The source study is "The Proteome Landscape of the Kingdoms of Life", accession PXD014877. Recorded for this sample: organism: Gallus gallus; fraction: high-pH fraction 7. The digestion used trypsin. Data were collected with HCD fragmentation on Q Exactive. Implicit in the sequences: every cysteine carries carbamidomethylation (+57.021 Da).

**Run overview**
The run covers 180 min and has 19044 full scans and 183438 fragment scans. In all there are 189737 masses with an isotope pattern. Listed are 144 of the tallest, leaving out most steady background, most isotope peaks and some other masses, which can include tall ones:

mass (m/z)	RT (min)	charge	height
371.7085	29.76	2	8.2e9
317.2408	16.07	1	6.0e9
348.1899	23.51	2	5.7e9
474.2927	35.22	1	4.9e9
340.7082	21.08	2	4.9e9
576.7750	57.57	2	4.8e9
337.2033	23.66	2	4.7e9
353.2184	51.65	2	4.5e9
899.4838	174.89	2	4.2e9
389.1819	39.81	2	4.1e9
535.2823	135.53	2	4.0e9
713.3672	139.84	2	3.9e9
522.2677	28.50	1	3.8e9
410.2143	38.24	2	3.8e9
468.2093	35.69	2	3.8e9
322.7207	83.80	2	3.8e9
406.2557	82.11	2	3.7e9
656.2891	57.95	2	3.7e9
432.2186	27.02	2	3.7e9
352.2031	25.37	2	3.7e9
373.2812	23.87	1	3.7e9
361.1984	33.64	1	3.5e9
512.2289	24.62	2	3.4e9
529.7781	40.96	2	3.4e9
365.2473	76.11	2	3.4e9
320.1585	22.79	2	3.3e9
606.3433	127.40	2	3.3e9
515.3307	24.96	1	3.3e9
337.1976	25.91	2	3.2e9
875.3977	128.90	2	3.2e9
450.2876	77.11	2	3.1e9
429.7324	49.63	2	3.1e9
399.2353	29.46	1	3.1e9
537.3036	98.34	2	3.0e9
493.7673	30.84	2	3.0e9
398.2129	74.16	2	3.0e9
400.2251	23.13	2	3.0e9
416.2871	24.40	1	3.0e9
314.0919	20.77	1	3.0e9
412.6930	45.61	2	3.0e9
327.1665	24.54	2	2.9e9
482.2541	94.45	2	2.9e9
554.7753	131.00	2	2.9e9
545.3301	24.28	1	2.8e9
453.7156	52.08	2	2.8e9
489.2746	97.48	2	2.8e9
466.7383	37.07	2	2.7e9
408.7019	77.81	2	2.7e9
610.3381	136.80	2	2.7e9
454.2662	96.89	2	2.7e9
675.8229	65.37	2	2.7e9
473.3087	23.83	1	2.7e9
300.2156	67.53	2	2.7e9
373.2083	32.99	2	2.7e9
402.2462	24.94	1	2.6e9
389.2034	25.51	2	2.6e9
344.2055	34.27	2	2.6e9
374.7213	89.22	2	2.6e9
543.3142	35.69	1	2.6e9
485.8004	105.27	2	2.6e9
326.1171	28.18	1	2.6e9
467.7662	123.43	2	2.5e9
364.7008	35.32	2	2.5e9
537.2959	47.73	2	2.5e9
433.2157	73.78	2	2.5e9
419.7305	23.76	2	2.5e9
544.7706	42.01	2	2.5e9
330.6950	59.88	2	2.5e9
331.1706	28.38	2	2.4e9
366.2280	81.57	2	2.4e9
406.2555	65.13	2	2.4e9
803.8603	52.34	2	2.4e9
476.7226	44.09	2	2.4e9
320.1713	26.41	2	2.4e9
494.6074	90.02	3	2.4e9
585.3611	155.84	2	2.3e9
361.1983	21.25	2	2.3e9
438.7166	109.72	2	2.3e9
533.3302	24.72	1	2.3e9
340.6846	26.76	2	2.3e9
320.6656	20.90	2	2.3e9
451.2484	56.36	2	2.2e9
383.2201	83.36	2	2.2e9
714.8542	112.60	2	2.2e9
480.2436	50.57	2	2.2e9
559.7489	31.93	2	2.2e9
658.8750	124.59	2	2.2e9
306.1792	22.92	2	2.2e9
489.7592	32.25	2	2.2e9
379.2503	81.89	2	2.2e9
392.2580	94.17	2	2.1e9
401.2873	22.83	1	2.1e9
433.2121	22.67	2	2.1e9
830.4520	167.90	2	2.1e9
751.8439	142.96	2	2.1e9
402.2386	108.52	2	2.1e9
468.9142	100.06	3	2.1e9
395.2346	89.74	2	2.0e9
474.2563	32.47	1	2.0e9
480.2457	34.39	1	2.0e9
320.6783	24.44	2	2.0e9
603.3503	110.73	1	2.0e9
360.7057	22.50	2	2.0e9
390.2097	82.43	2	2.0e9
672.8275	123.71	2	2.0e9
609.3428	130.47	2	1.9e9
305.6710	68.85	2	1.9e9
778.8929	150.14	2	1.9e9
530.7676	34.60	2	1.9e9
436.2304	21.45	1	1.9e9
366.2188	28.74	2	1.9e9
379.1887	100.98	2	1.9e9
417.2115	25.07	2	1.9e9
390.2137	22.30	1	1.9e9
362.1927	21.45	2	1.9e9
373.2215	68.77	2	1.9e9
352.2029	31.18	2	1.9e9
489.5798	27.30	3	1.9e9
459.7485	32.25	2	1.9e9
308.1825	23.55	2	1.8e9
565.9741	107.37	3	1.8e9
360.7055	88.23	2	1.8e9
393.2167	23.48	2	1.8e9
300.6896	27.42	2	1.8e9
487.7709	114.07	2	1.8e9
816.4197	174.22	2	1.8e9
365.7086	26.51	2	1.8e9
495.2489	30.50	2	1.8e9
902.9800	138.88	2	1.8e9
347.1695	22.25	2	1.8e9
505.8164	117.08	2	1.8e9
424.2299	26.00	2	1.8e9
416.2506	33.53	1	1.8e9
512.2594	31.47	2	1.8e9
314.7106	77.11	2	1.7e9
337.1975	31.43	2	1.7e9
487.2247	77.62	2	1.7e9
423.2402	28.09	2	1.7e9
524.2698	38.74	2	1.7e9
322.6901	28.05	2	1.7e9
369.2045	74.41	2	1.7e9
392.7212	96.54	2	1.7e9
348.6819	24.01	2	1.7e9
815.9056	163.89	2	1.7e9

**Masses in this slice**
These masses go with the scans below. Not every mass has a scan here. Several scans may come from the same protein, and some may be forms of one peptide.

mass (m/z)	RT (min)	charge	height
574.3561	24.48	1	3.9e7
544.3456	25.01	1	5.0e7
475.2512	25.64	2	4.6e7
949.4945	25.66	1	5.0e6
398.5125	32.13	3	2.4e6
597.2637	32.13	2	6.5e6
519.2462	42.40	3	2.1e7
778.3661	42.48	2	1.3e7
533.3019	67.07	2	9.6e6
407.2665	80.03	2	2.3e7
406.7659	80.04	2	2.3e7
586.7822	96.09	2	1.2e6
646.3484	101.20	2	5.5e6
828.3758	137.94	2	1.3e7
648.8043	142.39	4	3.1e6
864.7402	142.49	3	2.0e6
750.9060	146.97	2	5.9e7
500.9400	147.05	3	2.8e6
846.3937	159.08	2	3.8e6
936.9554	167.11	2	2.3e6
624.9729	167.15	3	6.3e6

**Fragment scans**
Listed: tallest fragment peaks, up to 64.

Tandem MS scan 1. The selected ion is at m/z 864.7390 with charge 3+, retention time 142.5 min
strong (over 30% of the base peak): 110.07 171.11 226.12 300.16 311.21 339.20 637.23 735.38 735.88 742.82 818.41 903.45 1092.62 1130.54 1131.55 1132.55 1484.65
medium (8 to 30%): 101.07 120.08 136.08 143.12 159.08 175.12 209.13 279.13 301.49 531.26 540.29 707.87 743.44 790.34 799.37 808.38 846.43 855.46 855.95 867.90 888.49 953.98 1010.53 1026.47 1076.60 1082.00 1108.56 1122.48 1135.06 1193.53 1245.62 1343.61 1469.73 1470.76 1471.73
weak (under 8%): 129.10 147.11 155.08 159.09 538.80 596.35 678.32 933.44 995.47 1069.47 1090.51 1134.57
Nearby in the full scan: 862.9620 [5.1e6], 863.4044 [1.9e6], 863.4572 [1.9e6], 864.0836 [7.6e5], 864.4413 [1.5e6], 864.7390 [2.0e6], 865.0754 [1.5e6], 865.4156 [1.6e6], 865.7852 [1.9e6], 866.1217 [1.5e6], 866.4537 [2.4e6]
Putative peptide: GIEIQWMHIPGHAGFQGNEEADR
Match confidence: almost certain, 99%
Fragment annotation: y1 +R = 175.12, y7 = 790.34, y10 +GFQ = 1122.48, y11 +A = 1193.53, y14 +PGH = 1484.65, y14^2 = 742.82, y15^2 +I = 799.37, y16^2 +H = 867.90, y17^2 +M = 933.44, y18^2 +W = 1026.47, y19^2 +Q = 1090.51, b2 +GI = 171.11, b3 +E = 300.16, b8 = 995.47, b9 +I = 1108.56, b13^2 = 735.88, y19-17^2 = 1082.00, b11-17 = 1245.62, a2 = 143.12, imm. Q = 101.07, imm. H = 110.07, imm. F = 120.08, imm. W = 159.09

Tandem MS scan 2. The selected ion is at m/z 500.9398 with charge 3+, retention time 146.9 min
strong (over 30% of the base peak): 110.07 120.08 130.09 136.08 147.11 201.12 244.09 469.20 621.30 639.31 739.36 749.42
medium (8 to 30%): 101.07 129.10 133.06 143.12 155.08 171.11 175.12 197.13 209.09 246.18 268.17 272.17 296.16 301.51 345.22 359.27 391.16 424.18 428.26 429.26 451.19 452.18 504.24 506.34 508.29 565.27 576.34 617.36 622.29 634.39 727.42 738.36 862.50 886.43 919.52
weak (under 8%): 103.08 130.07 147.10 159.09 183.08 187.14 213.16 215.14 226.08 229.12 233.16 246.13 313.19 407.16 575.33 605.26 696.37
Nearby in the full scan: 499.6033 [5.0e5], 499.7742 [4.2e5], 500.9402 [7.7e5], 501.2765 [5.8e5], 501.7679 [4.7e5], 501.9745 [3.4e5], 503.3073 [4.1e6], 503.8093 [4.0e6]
Putative peptide: QPENLGLDQFIVK
Match confidence: almost certain, 99%
Fragment annotation: y1 +K = 147.11, y2 +V = 246.18, y3 +I = 359.27, y4 +F = 506.34, y5 +Q = 634.39, y6 +D = 749.42, y7 +L = 862.50, y8 +G = 919.52, b4 = 469.20, b6 +LG = 639.31, y1-18 = 129.10, y1-17 = 130.09, y5-17 = 617.36, y9-17^2 = 508.29, b2-17 = 209.09, b4-18 = 451.19, b4-17 = 452.18, b5-17 = 565.27, b6-18 = 621.30, b6-17 = 622.29, a1 = 101.07, LG-28 internal = 143.12, LG internal = 171.11, LD-28 internal = 201.12, IV internal = 213.16, EN-18 internal = 226.08, LD internal = 229.12, EN internal = 244.09, DQF internal = 391.16, LDQF internal = 504.24, imm. F = 120.08

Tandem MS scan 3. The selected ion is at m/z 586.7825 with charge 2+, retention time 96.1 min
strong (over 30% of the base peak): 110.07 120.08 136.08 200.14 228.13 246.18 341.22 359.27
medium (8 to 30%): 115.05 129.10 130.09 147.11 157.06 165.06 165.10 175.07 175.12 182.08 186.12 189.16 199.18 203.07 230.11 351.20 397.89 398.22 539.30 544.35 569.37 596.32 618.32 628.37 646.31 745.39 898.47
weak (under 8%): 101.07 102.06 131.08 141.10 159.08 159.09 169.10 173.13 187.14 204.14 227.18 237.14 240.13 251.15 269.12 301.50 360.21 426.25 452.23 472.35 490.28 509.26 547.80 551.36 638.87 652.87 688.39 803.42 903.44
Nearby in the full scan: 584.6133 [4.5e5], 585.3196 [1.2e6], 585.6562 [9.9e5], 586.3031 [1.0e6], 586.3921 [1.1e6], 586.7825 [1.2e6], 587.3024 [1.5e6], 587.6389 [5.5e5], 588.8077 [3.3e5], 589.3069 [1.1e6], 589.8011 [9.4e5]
Putative peptide: no peptide assigned

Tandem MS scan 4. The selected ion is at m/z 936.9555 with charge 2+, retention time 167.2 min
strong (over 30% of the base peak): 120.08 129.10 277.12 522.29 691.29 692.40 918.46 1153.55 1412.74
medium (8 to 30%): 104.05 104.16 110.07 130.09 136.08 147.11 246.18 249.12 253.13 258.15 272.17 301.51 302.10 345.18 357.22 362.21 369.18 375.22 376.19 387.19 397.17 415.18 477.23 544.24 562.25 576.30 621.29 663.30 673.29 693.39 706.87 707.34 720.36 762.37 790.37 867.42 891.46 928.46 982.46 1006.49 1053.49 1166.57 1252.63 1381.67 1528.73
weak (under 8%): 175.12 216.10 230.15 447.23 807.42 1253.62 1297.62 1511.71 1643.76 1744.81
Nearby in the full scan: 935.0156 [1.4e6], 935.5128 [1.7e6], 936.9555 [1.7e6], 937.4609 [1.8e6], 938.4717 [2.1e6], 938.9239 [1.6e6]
Putative peptide: KTDFEVFDALMVDSQK
Match confidence: almost certain, 99%
Fragment annotation: y1 +K = 147.11, y3 +SQ = 362.21, y4 +D = 477.23, y5 +V = 576.30, y6 +M = 707.34, y8 +AL = 891.46, y9 +D = 1006.49, y10 +F = 1153.55, y11 +V = 1252.63, y12 +E = 1381.67, y13 +F = 1528.73, y14 +D = 1643.76, y15 +T = 1744.81, b2 +KT = 230.15, b3 +D = 345.18, b5 +FE = 621.29, b6 +V = 720.36, b7 +F = 867.42, b8 +D = 982.46, b9 +A = 1053.49, b10 +L = 1166.57, b11 +M = 1297.62, b13 +VD = 1511.71, y1-18 = 129.10, y1-17 = 130.09, y2-17 = 258.15, p-17^2 = 928.46, FEV internal = 376.19, imm. F = 120.08

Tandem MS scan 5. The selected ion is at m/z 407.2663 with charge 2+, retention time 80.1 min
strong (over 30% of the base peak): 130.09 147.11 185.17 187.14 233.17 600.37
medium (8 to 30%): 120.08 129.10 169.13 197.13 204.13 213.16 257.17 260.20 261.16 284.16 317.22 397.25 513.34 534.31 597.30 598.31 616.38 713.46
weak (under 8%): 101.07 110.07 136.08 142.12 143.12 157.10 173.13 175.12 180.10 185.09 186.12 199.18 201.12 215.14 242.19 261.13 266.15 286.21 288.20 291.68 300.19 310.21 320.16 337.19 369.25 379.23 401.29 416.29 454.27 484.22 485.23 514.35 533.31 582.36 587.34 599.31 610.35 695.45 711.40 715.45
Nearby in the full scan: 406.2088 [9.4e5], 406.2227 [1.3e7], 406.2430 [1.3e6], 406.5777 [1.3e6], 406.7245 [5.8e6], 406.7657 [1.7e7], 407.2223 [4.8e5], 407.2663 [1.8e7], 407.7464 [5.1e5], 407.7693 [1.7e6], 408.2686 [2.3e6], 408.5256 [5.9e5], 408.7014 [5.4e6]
Putative peptide: VLSPVLGK via the M+1 peak
Match confidence: almost certain, 99%
Fragment annotation: y1 +K = 147.11, y2 +G = 204.13, y3 +L = 317.22, y4 +V = 416.29, y5 +P = 513.34, y5^2 = 257.17, y6 +S = 600.37, y7 +L = 713.46, b2 +VL = 213.16, b3 +S = 300.19, b4 +P = 397.25, y1-18 = 129.10, y1-17 = 130.09, y2-18 = 186.12, y6-18 = 582.36, y6-18^2 = 291.68, y7-18 = 695.45, b4-18 = 379.23, a2 = 185.17, a4 = 369.25, SP-28 internal = 157.10, PV-28 internal = 169.13, LS-28 internal = 173.13, SP internal = 185.09, PV internal = 197.13, LS internal = 201.12, SPV-18 internal = 266.15, SPV internal = 284.16, PVL internal = 310.21

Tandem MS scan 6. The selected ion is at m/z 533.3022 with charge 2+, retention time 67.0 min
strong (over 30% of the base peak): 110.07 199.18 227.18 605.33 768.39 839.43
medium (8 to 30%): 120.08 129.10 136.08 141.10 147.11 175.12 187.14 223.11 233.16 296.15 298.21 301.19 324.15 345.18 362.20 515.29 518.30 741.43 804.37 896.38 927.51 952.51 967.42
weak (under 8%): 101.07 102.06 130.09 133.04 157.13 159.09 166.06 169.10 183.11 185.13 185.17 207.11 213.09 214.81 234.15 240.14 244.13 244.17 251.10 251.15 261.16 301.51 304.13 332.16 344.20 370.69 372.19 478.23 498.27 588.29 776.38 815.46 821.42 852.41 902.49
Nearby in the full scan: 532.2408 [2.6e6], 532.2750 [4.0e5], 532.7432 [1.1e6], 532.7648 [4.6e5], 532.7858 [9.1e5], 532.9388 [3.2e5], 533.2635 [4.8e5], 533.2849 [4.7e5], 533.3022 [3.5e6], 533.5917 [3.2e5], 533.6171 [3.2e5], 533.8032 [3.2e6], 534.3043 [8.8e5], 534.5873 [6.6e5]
Putative peptide: LLAYSGVQSK
Match confidence: almost certain, 99%
Fragment annotation: y1 +K = 147.11, y2 +S = 234.15, y3 +Q = 362.20, y5 +GV = 518.30, y7 +YS = 768.39, y8 +A = 839.43, y9 +L = 952.51, b2 +LL = 227.18, b3 +A = 298.21, b6 +YSG = 605.33, y1-18 = 129.10, y1-17 = 130.09, y3-18 = 344.20, y3-17 = 345.18, y8-18 = 821.42, a2 = 199.18, LA-28 internal = 157.13, LA internal = 185.13, YS-28 internal = 223.11, SGV internal = 244.13, YS internal = 251.10, SGVQ internal = 372.19, imm. Q = 101.07, imm. Y = 136.08

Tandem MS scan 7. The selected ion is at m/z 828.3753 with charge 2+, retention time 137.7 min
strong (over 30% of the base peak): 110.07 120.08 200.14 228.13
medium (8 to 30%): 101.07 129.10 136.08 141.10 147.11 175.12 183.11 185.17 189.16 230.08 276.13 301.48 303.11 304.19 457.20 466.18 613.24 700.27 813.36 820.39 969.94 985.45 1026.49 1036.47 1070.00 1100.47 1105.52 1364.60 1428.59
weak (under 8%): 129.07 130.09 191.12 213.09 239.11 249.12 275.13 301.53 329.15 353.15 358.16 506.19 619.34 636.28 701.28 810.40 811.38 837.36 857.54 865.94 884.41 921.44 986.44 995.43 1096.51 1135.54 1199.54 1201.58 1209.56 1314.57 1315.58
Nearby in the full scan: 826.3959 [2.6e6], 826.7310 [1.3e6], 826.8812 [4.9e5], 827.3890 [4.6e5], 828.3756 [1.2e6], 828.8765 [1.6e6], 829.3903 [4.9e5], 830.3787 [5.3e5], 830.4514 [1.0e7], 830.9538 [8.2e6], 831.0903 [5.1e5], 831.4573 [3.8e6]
Putative peptide: NINDVDTALSFYHM[Oxidation]
Match confidence: almost certain, 98%
Fragment annotation: y2 +HM[Oxidation] = 303.11, y3 +Y = 466.18, y4 +F = 613.24, y5 +S = 700.27, y6 +L = 813.36, y7 +A = 884.41, y8 +T = 985.45, y9 +D = 1100.47, y10 +V = 1199.54, y11 +D = 1314.57, y12 +N = 1428.59, b2 +NI = 228.13, b4 +ND = 457.20, y2-64 = 239.11, y5-64 = 636.28, y7-64 = 820.39, y8-64 = 921.44, y9-64 = 1036.47, y10-64 = 1135.54, b10-17 = 1026.49, a2 = 200.14, ND internal = 230.08, NDV internal = 329.15, imm. H = 110.07, imm. F = 120.08, imm. Y = 136.08, y11 13C = 1315.58

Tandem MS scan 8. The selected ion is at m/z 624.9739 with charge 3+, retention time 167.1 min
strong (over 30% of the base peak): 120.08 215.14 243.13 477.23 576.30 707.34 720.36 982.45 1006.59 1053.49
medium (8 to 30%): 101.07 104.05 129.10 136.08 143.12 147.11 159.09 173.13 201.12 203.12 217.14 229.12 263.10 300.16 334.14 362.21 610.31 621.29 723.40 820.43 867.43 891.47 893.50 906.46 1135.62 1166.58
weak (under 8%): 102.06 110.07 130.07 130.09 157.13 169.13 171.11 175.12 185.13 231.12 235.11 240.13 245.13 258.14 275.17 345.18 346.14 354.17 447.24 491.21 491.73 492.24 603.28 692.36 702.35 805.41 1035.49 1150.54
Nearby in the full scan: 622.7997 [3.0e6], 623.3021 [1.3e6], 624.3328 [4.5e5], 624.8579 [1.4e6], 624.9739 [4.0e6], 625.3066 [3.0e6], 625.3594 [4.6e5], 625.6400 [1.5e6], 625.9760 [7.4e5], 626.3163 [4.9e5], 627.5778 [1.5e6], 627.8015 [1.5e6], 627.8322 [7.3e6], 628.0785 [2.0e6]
Same neutral mass as scan 4, in a different charge state and at about the same time. The peaks in common include scan 4's b9, b10, y1, y3, y4, y5, y6 and y8.
Putative peptide: KTDFEVFDALMVDSQK
Match confidence: almost certain, 99%
Fragment annotation: y1 +K = 147.11, y2 +Q = 275.17, y3 +S = 362.21, y4 +D = 477.23, y5 +V = 576.30, y6 +M = 707.34, y6^2 = 354.17, y7 +L = 820.43, y8 +A = 891.47, b3 +KTD = 345.18, b4 +F = 492.24, b5 +E = 621.29, b6 +V = 720.36, b7 +F = 867.43, b8 +D = 982.45, b8^2 = 491.73, b9 +A = 1053.49, b10 +L = 1166.58, y1-18 = 129.10, y1-17 = 130.09, y2-17 = 258.14, b5-18 = 603.28, b6-18 = 702.35, b9-18 = 1035.49, a6 = 692.36, AL-28 internal = 157.13, AL internal = 185.13, EV-28 internal = 201.12, MV-28 internal = 203.12, LM-28 internal = 217.14, EV internal = 229.12, MV internal = 231.12, DF-28 internal = 235.11, LM internal = 245.13, DF internal = 263.10, DAL internal = 300.16, FDA internal = 334.14, MVD internal = 346.14, DFEV internal = 491.21, imm. Q = 101.07, imm. E = 102.06, imm. M = 104.05, imm. F = 120.08

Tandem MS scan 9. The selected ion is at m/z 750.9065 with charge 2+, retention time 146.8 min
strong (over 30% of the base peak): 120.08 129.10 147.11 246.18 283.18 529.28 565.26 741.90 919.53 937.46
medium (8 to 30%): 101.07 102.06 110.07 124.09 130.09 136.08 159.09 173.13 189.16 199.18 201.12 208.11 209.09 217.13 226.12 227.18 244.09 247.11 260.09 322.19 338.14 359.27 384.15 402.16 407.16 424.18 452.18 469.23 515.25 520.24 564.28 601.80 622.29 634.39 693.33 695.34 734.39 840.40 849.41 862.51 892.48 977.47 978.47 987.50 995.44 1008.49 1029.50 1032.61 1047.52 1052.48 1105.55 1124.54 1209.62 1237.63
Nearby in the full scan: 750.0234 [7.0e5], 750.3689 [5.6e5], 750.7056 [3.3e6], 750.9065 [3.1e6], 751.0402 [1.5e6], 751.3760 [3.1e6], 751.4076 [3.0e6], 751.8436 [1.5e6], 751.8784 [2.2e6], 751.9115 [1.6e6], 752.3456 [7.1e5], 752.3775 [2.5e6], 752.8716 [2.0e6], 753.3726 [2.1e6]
The same neutral mass as scan 2, in a different charge state and at about the same time. Shared peaks include scan 2's y1, y2, y3, y5, y7 and y8.
Putative peptide: QPENLGLDQFIVK
Match confidence: almost certain, 99%
Fragment annotation: y1 +K = 147.11, y2 +V = 246.18, y3 +I = 359.27, y5 +QF = 634.39, y7 +LD = 862.51, y8 +G = 919.53, y9 +L = 1032.61, b2 +QP = 226.12, y1-18 = 129.10, y1-17 = 130.09, b2-18 = 208.11, b3-17 = 338.14, b4-17 = 452.18, b5-18 = 564.28, b5-17 = 565.26, b6-17 = 622.29, b7-18 = 734.39, b8-18 = 849.41, b9-18 = 977.47, b10-18 = 1124.54, b11-18 = 1237.63, a1 = 101.07, p-18^2 = 741.90, EN internal = 244.09, imm. E = 102.06, imm. F = 120.08
Probable co-eluting peptide: SIEDLHPPGTPPAPFGSSWTR [z=3] - b2 = 201.12, y6 = 693.33, b6 = 695.34, y7 = 840.40, y8 = 937.46, y9 = 1008.49, b10 = 1047.52, y10 = 1105.55

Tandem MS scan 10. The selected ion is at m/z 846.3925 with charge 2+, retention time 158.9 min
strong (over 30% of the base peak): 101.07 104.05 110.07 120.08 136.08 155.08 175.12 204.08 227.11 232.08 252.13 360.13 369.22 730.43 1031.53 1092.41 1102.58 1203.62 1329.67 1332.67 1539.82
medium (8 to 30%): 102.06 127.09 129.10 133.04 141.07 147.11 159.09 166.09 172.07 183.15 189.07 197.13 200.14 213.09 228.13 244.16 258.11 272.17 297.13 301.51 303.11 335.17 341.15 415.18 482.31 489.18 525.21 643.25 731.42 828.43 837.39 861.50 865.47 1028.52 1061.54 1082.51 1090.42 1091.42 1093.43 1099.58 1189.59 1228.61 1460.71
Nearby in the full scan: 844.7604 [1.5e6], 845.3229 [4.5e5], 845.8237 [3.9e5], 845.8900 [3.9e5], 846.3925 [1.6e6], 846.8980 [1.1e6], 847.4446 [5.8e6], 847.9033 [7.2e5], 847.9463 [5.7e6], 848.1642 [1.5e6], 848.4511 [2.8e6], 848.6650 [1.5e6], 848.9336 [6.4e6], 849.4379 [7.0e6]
Putative peptide: CAQETAWDFTLPRP
Match confidence: almost certain, 99%
Fragment annotation: y2 +RP = 272.17, y3 +P = 369.22, y4 +L = 482.31, y6 +FT = 730.43, y8 +WD = 1031.53, y9 +A = 1102.58, y10 +T = 1203.62, y11 +E = 1332.67, y12 +Q = 1460.71, b2 +CA = 232.08, b3 +Q = 360.13, b4 +E = 489.18, y7-17 = 828.43, b6-18 = 643.25, b9-18 = 1091.42, b9-17 = 1092.41, a1 = 133.04, a2 = 204.08, p-18^2 = 837.39, QE internal = 258.11, imm. Q = 101.07, imm. E = 102.06, imm. F = 120.08, imm. W = 159.09

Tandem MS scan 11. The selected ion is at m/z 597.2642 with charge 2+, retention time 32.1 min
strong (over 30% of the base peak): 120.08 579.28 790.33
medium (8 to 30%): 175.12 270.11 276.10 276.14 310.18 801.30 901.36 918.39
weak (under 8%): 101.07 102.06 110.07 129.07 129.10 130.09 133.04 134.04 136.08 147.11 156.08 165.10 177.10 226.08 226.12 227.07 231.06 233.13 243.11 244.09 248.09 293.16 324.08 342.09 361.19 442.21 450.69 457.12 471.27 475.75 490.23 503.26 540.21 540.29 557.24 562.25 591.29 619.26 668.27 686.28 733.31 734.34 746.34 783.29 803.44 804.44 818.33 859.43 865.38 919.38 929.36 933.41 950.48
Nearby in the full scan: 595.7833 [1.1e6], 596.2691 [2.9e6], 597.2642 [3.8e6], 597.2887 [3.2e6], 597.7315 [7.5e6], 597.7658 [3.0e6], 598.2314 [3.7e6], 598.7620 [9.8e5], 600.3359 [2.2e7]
Putative peptide: AGFQGNEEADR
Match confidence: almost certain, 99%
Fragment annotation: y1 +R = 175.12, y3 +AD = 361.19, y4 +E = 490.23, y5 +E = 619.26, y6 +N = 733.31, y7 +G = 790.33, y8 +Q = 918.39, b2 +AG = 129.07, b3 +F = 276.14, y8-17 = 901.36, y8-18^2 = 450.69, a2 = 101.07, imm. E = 102.06, imm. F = 120.08

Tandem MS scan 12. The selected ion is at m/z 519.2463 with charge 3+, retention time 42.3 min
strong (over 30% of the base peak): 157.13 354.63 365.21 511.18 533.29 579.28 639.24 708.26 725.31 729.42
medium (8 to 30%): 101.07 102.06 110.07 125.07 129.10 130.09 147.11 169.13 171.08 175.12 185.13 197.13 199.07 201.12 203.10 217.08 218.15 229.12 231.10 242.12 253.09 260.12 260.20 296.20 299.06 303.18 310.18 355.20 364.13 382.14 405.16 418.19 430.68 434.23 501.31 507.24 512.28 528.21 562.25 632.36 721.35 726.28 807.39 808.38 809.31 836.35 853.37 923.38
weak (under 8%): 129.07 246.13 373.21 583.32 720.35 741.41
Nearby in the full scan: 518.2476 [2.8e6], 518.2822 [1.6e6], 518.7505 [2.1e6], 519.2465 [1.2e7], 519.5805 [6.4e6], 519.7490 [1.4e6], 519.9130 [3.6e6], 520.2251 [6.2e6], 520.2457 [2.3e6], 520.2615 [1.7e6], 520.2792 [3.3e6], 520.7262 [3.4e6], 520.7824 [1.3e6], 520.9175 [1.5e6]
Putative peptide: HDEEQSTPVVSEAK
Match confidence: almost certain, 99%
Fragment annotation: y1 +K = 147.11, y2 +A = 218.15, y4 +SE = 434.23, y5 +V = 533.29, y6 +V = 632.36, y7 +P = 729.42, y7^2 = 365.21, b2 +HD = 253.09, b3 +E = 382.14, b4 +E = 511.18, b5 +Q = 639.24, y1-18 = 129.10, y1-17 = 130.09, y2-17 = 201.12, b3-18 = 364.13, b6-18 = 708.26, b6-18^2 = 354.63, b7-18 = 809.31, b7-18^2 = 405.16, PV-28 internal = 169.13, PV internal = 197.13, SE-18 internal = 199.07, SE internal = 217.08, PVV internal = 296.20, imm. Q = 101.07, imm. E = 102.06, imm. H = 110.07

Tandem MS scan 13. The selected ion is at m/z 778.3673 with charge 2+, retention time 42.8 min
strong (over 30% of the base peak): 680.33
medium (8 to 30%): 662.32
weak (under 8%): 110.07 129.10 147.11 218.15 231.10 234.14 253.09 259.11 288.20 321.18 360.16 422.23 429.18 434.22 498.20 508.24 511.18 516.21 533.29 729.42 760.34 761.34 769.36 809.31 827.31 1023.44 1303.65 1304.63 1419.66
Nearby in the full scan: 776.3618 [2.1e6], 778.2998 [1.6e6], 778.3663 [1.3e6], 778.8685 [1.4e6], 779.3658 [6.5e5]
Same neutral mass as scan 12, at another charge and at about the same time. Recurring here: that scan's b2, b4, y1, y2, y4, y5 and y7.
Putative peptide: HDEEQSTPVVSEAK
Match confidence: almost certain, 99%
Fragment annotation: y1 +K = 147.11, y2 +A = 218.15, y4 +SE = 434.22, y5 +V = 533.29, y7 +PV = 729.42, y12 = 1303.65, b2 +HD = 253.09, b4 +EE = 511.18, b7 +QST = 827.31, b9 +PV = 1023.44, y1-18 = 129.10, b7-18 = 809.31, p-18^2 = 769.36, imm. H = 110.07

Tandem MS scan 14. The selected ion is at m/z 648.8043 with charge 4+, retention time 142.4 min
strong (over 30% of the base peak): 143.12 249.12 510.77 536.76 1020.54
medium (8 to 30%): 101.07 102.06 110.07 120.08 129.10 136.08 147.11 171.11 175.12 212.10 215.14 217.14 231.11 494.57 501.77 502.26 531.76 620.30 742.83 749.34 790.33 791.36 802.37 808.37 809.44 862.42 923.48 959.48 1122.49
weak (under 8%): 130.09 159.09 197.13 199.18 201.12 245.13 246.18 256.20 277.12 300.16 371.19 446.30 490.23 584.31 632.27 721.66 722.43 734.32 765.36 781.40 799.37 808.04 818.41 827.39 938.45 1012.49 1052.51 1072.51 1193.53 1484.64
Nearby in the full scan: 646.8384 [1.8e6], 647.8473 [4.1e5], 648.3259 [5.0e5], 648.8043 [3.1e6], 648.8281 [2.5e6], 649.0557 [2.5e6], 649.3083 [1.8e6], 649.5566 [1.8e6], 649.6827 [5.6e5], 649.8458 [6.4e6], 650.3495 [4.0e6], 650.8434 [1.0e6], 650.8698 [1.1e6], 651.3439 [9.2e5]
The same neutral mass as scan 1, in a different charge state and at about the same time. Shared peaks include scan 1's b3, y1, y7, y10, y11, y14, y14^2 and y15^2.
Putative peptide: GIEIQWMHIPGHAGFQGNEEADR
Match confidence: highly likely, 90%
Fragment annotation: y1 +R = 175.12, y4 +EAD = 490.23, y7 +GNE = 790.33, y10 +GFQ = 1122.49, y11 +A = 1193.53, y14 +PGH = 1484.64, y14^2 = 742.83, y15^2 +I = 799.37, y21^3 = 808.04, b2 +GI = 171.11, b3 +E = 300.16, y14-17^2 = 734.32, a2 = 143.12, EIQ internal = 371.19, imm. Q = 101.07, imm. E = 102.06, imm. H = 110.07, imm. F = 120.08, imm. W = 159.09, y21^3 13C = 808.37

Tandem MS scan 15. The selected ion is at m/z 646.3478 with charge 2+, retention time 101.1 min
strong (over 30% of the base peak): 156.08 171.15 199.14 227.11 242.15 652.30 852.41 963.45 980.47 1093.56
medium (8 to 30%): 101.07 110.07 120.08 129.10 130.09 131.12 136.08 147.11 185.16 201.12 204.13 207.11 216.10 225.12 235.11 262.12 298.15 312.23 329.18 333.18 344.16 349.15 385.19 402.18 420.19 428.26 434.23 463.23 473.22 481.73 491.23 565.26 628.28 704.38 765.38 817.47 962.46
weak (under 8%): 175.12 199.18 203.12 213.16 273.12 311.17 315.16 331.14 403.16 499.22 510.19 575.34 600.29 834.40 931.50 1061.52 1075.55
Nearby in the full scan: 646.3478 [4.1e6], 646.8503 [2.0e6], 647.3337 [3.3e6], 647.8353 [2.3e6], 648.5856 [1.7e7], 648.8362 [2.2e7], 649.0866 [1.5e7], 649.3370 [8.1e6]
Putative peptide: VVLQSLSMTEGK
Match confidence: almost certain, 99%
Fragment annotation: y1 +K = 147.11, y2 +G = 204.13, y3 +E = 333.18, y4 +T = 434.23, y6 +SM = 652.30, y7 +L = 765.38, y8 +S = 852.41, y9 +Q = 980.47, y10 +L = 1093.56, b2 +VV = 199.14, b3 +L = 312.23, y1-18 = 129.10, y1-17 = 130.09, y3-18 = 315.16, y8-18 = 834.40, y9-18 = 962.46, y9-17 = 963.45, y9-18^2 = 481.73, y10-18 = 1075.55, a2 = 171.15, VL-28 internal = 185.16, SL internal = 201.12, VL internal = 213.16, QS internal = 216.10, LQ internal = 242.15, LQS-18 internal = 311.17, LQS internal = 329.18, imm. Q = 101.07

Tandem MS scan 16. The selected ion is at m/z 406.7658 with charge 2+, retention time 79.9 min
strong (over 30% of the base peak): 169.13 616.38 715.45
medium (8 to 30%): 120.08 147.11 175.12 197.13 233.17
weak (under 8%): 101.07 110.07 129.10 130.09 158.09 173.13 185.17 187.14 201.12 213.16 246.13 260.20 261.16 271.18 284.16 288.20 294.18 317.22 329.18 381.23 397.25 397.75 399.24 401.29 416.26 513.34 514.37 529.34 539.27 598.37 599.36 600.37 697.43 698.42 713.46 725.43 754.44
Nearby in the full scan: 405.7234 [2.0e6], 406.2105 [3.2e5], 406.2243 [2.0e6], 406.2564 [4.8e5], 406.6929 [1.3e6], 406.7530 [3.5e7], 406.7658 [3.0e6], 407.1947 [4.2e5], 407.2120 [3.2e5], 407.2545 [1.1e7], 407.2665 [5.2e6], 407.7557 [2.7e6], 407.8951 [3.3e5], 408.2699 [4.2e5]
Putative peptide: VLSPVLGK
Match confidence: highly likely, 85%
Fragment annotation: y1 +K = 147.11, y3 +LG = 317.22, y5 +PV = 513.34, y6 +S = 600.37, y7 +L = 713.46, b2 +VL = 213.16, b4 +SP = 397.25, y1-18 = 129.10, y1-17 = 130.09, a2 = 185.17

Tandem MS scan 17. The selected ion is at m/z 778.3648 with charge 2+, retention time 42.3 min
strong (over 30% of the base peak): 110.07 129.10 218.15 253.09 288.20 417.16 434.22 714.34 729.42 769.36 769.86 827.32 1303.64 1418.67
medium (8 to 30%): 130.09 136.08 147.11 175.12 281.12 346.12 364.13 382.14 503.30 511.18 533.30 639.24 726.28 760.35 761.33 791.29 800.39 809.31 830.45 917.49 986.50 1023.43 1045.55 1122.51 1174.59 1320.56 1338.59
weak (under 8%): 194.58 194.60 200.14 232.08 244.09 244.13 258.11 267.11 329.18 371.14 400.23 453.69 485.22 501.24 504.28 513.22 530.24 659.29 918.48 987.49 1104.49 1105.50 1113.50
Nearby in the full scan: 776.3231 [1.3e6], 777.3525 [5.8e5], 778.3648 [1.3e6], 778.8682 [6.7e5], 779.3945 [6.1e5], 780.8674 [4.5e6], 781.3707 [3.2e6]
The same neutral mass as scan 12, in a different charge state and at about the same time. The peaks in common include scan 12's b3, b4, b5, y1, y2, y4, y5 and y7.
Putative peptide: HDEEQSTPVVSEAK
Match confidence: almost certain, 99%
Fragment annotation: y1 +K = 147.11, y2 +A = 218.15, y4 +SE = 434.22, y5 +V = 533.30, y7 +PV = 729.42, y8 +T = 830.45, y9 +S = 917.49, y10 +Q = 1045.55, y11 +E = 1174.59, y12 +E = 1303.64, y13 +D = 1418.67, b2 +HD = 253.09, b3 +E = 382.14, b4 +E = 511.18, b5 +Q = 639.24, b6 +S = 726.28, b7 +T = 827.32, b9 +PV = 1023.43, b10 +V = 1122.51, b12 +SE = 1338.59, y1-18 = 129.10, y1-17 = 130.09, y2-18 = 200.14, y3-18 = 329.18, b3-18 = 364.13, b7-18 = 809.31, b8-18^2 = 453.69, b10-18 = 1104.49, b12-18 = 1320.56, p-18^2 = 769.36, p-17^2 = 769.86, EQ internal = 258.11, imm. H = 110.07, b10-18 13C = 1105.50

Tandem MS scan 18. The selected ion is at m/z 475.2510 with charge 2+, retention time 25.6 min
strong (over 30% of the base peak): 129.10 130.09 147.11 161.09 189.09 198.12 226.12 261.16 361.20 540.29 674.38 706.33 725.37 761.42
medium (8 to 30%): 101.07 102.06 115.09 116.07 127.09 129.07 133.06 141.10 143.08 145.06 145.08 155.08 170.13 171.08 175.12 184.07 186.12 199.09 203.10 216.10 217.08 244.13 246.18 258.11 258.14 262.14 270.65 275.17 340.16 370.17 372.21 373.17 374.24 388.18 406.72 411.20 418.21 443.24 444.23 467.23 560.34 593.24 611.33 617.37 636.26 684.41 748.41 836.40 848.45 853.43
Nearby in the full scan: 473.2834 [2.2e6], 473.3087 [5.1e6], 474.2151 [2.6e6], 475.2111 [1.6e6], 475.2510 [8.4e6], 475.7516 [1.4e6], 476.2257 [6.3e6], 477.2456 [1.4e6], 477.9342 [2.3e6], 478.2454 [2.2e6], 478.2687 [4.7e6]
Putative peptide: TSSGGSVINK
Match confidence: almost certain, 99%
Fragment annotation: y1 +K = 147.11, y2 +N = 261.16, y3 +I = 374.24, y5 +SV = 560.34, y6 +G = 617.37, y7 +G = 674.38, y8 +S = 761.42, y9 +S = 848.45, b2 +TS = 189.09, y1-18 = 129.10, y1-17 = 130.09, y2-17 = 244.13, y8-18^2 = 372.21, b2-18 = 171.08, b3-18 = 258.11, a2 = 161.09

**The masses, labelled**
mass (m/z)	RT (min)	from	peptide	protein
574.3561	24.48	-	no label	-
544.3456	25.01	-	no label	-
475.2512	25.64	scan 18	TSSGGSVINK	RNASEH1
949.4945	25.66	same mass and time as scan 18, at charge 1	TSSGGSVINK	RNASEH1
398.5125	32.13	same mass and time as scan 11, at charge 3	AGFQGNEEADR	RNASEH1
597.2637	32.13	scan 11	AGFQGNEEADR	RNASEH1
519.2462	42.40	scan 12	HDEEQSTPVVSEAK	RNASEH1
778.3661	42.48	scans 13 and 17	HDEEQSTPVVSEAK	RNASEH1
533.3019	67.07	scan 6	LLAYSGVQSK	MICU1
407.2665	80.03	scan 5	VLSPVLGK via the M+1 peak	ASMTL
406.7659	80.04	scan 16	VLSPVLGK	ASMTL
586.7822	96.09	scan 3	no label	-
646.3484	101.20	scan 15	VVLQSLSMTEGK	ASMTL
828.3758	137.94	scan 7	NINDVDTALSFYHM[Oxidation]	MICU1
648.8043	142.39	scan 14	GIEIQWMHIPGHAGFQGNEEADR	RNASEH1
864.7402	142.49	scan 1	GIEIQWMHIPGHAGFQGNEEADR	RNASEH1
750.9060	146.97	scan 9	QPENLGLDQFIVK	MICU1
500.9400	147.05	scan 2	QPENLGLDQFIVK	MICU1
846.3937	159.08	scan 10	CAQETAWDFTLPRP	MICU1
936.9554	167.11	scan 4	KTDFEVFDALMVDSQK	PRKAB1
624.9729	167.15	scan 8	KTDFEVFDALMVDSQK	PRKAB1

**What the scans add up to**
- Scans 1, 11, 12, 13, 14, 17 and 18: 4 peptides of Ribonuclease H1 (RNASEH1, A0A8V0XFB3). These scans cover residues 139-152, 252-261 and 273-295 of its 306 residues.
- Scans 2, 6, 7, 9 and 10: 4 peptides of Calcium uptake protein 1, mitochondrial (MICU1, A0A8V0ZK05). These scans cover residues 166-178, 357-366, 399-412 and 489-502 of its 502 residues.
- Scans 5, 15 and 16: 2 peptides of Acetylserotonin O-methyltransferase like (ASMTL, E1BY36). These scans cover residues 2-9 and 577-588 of its 634 residues.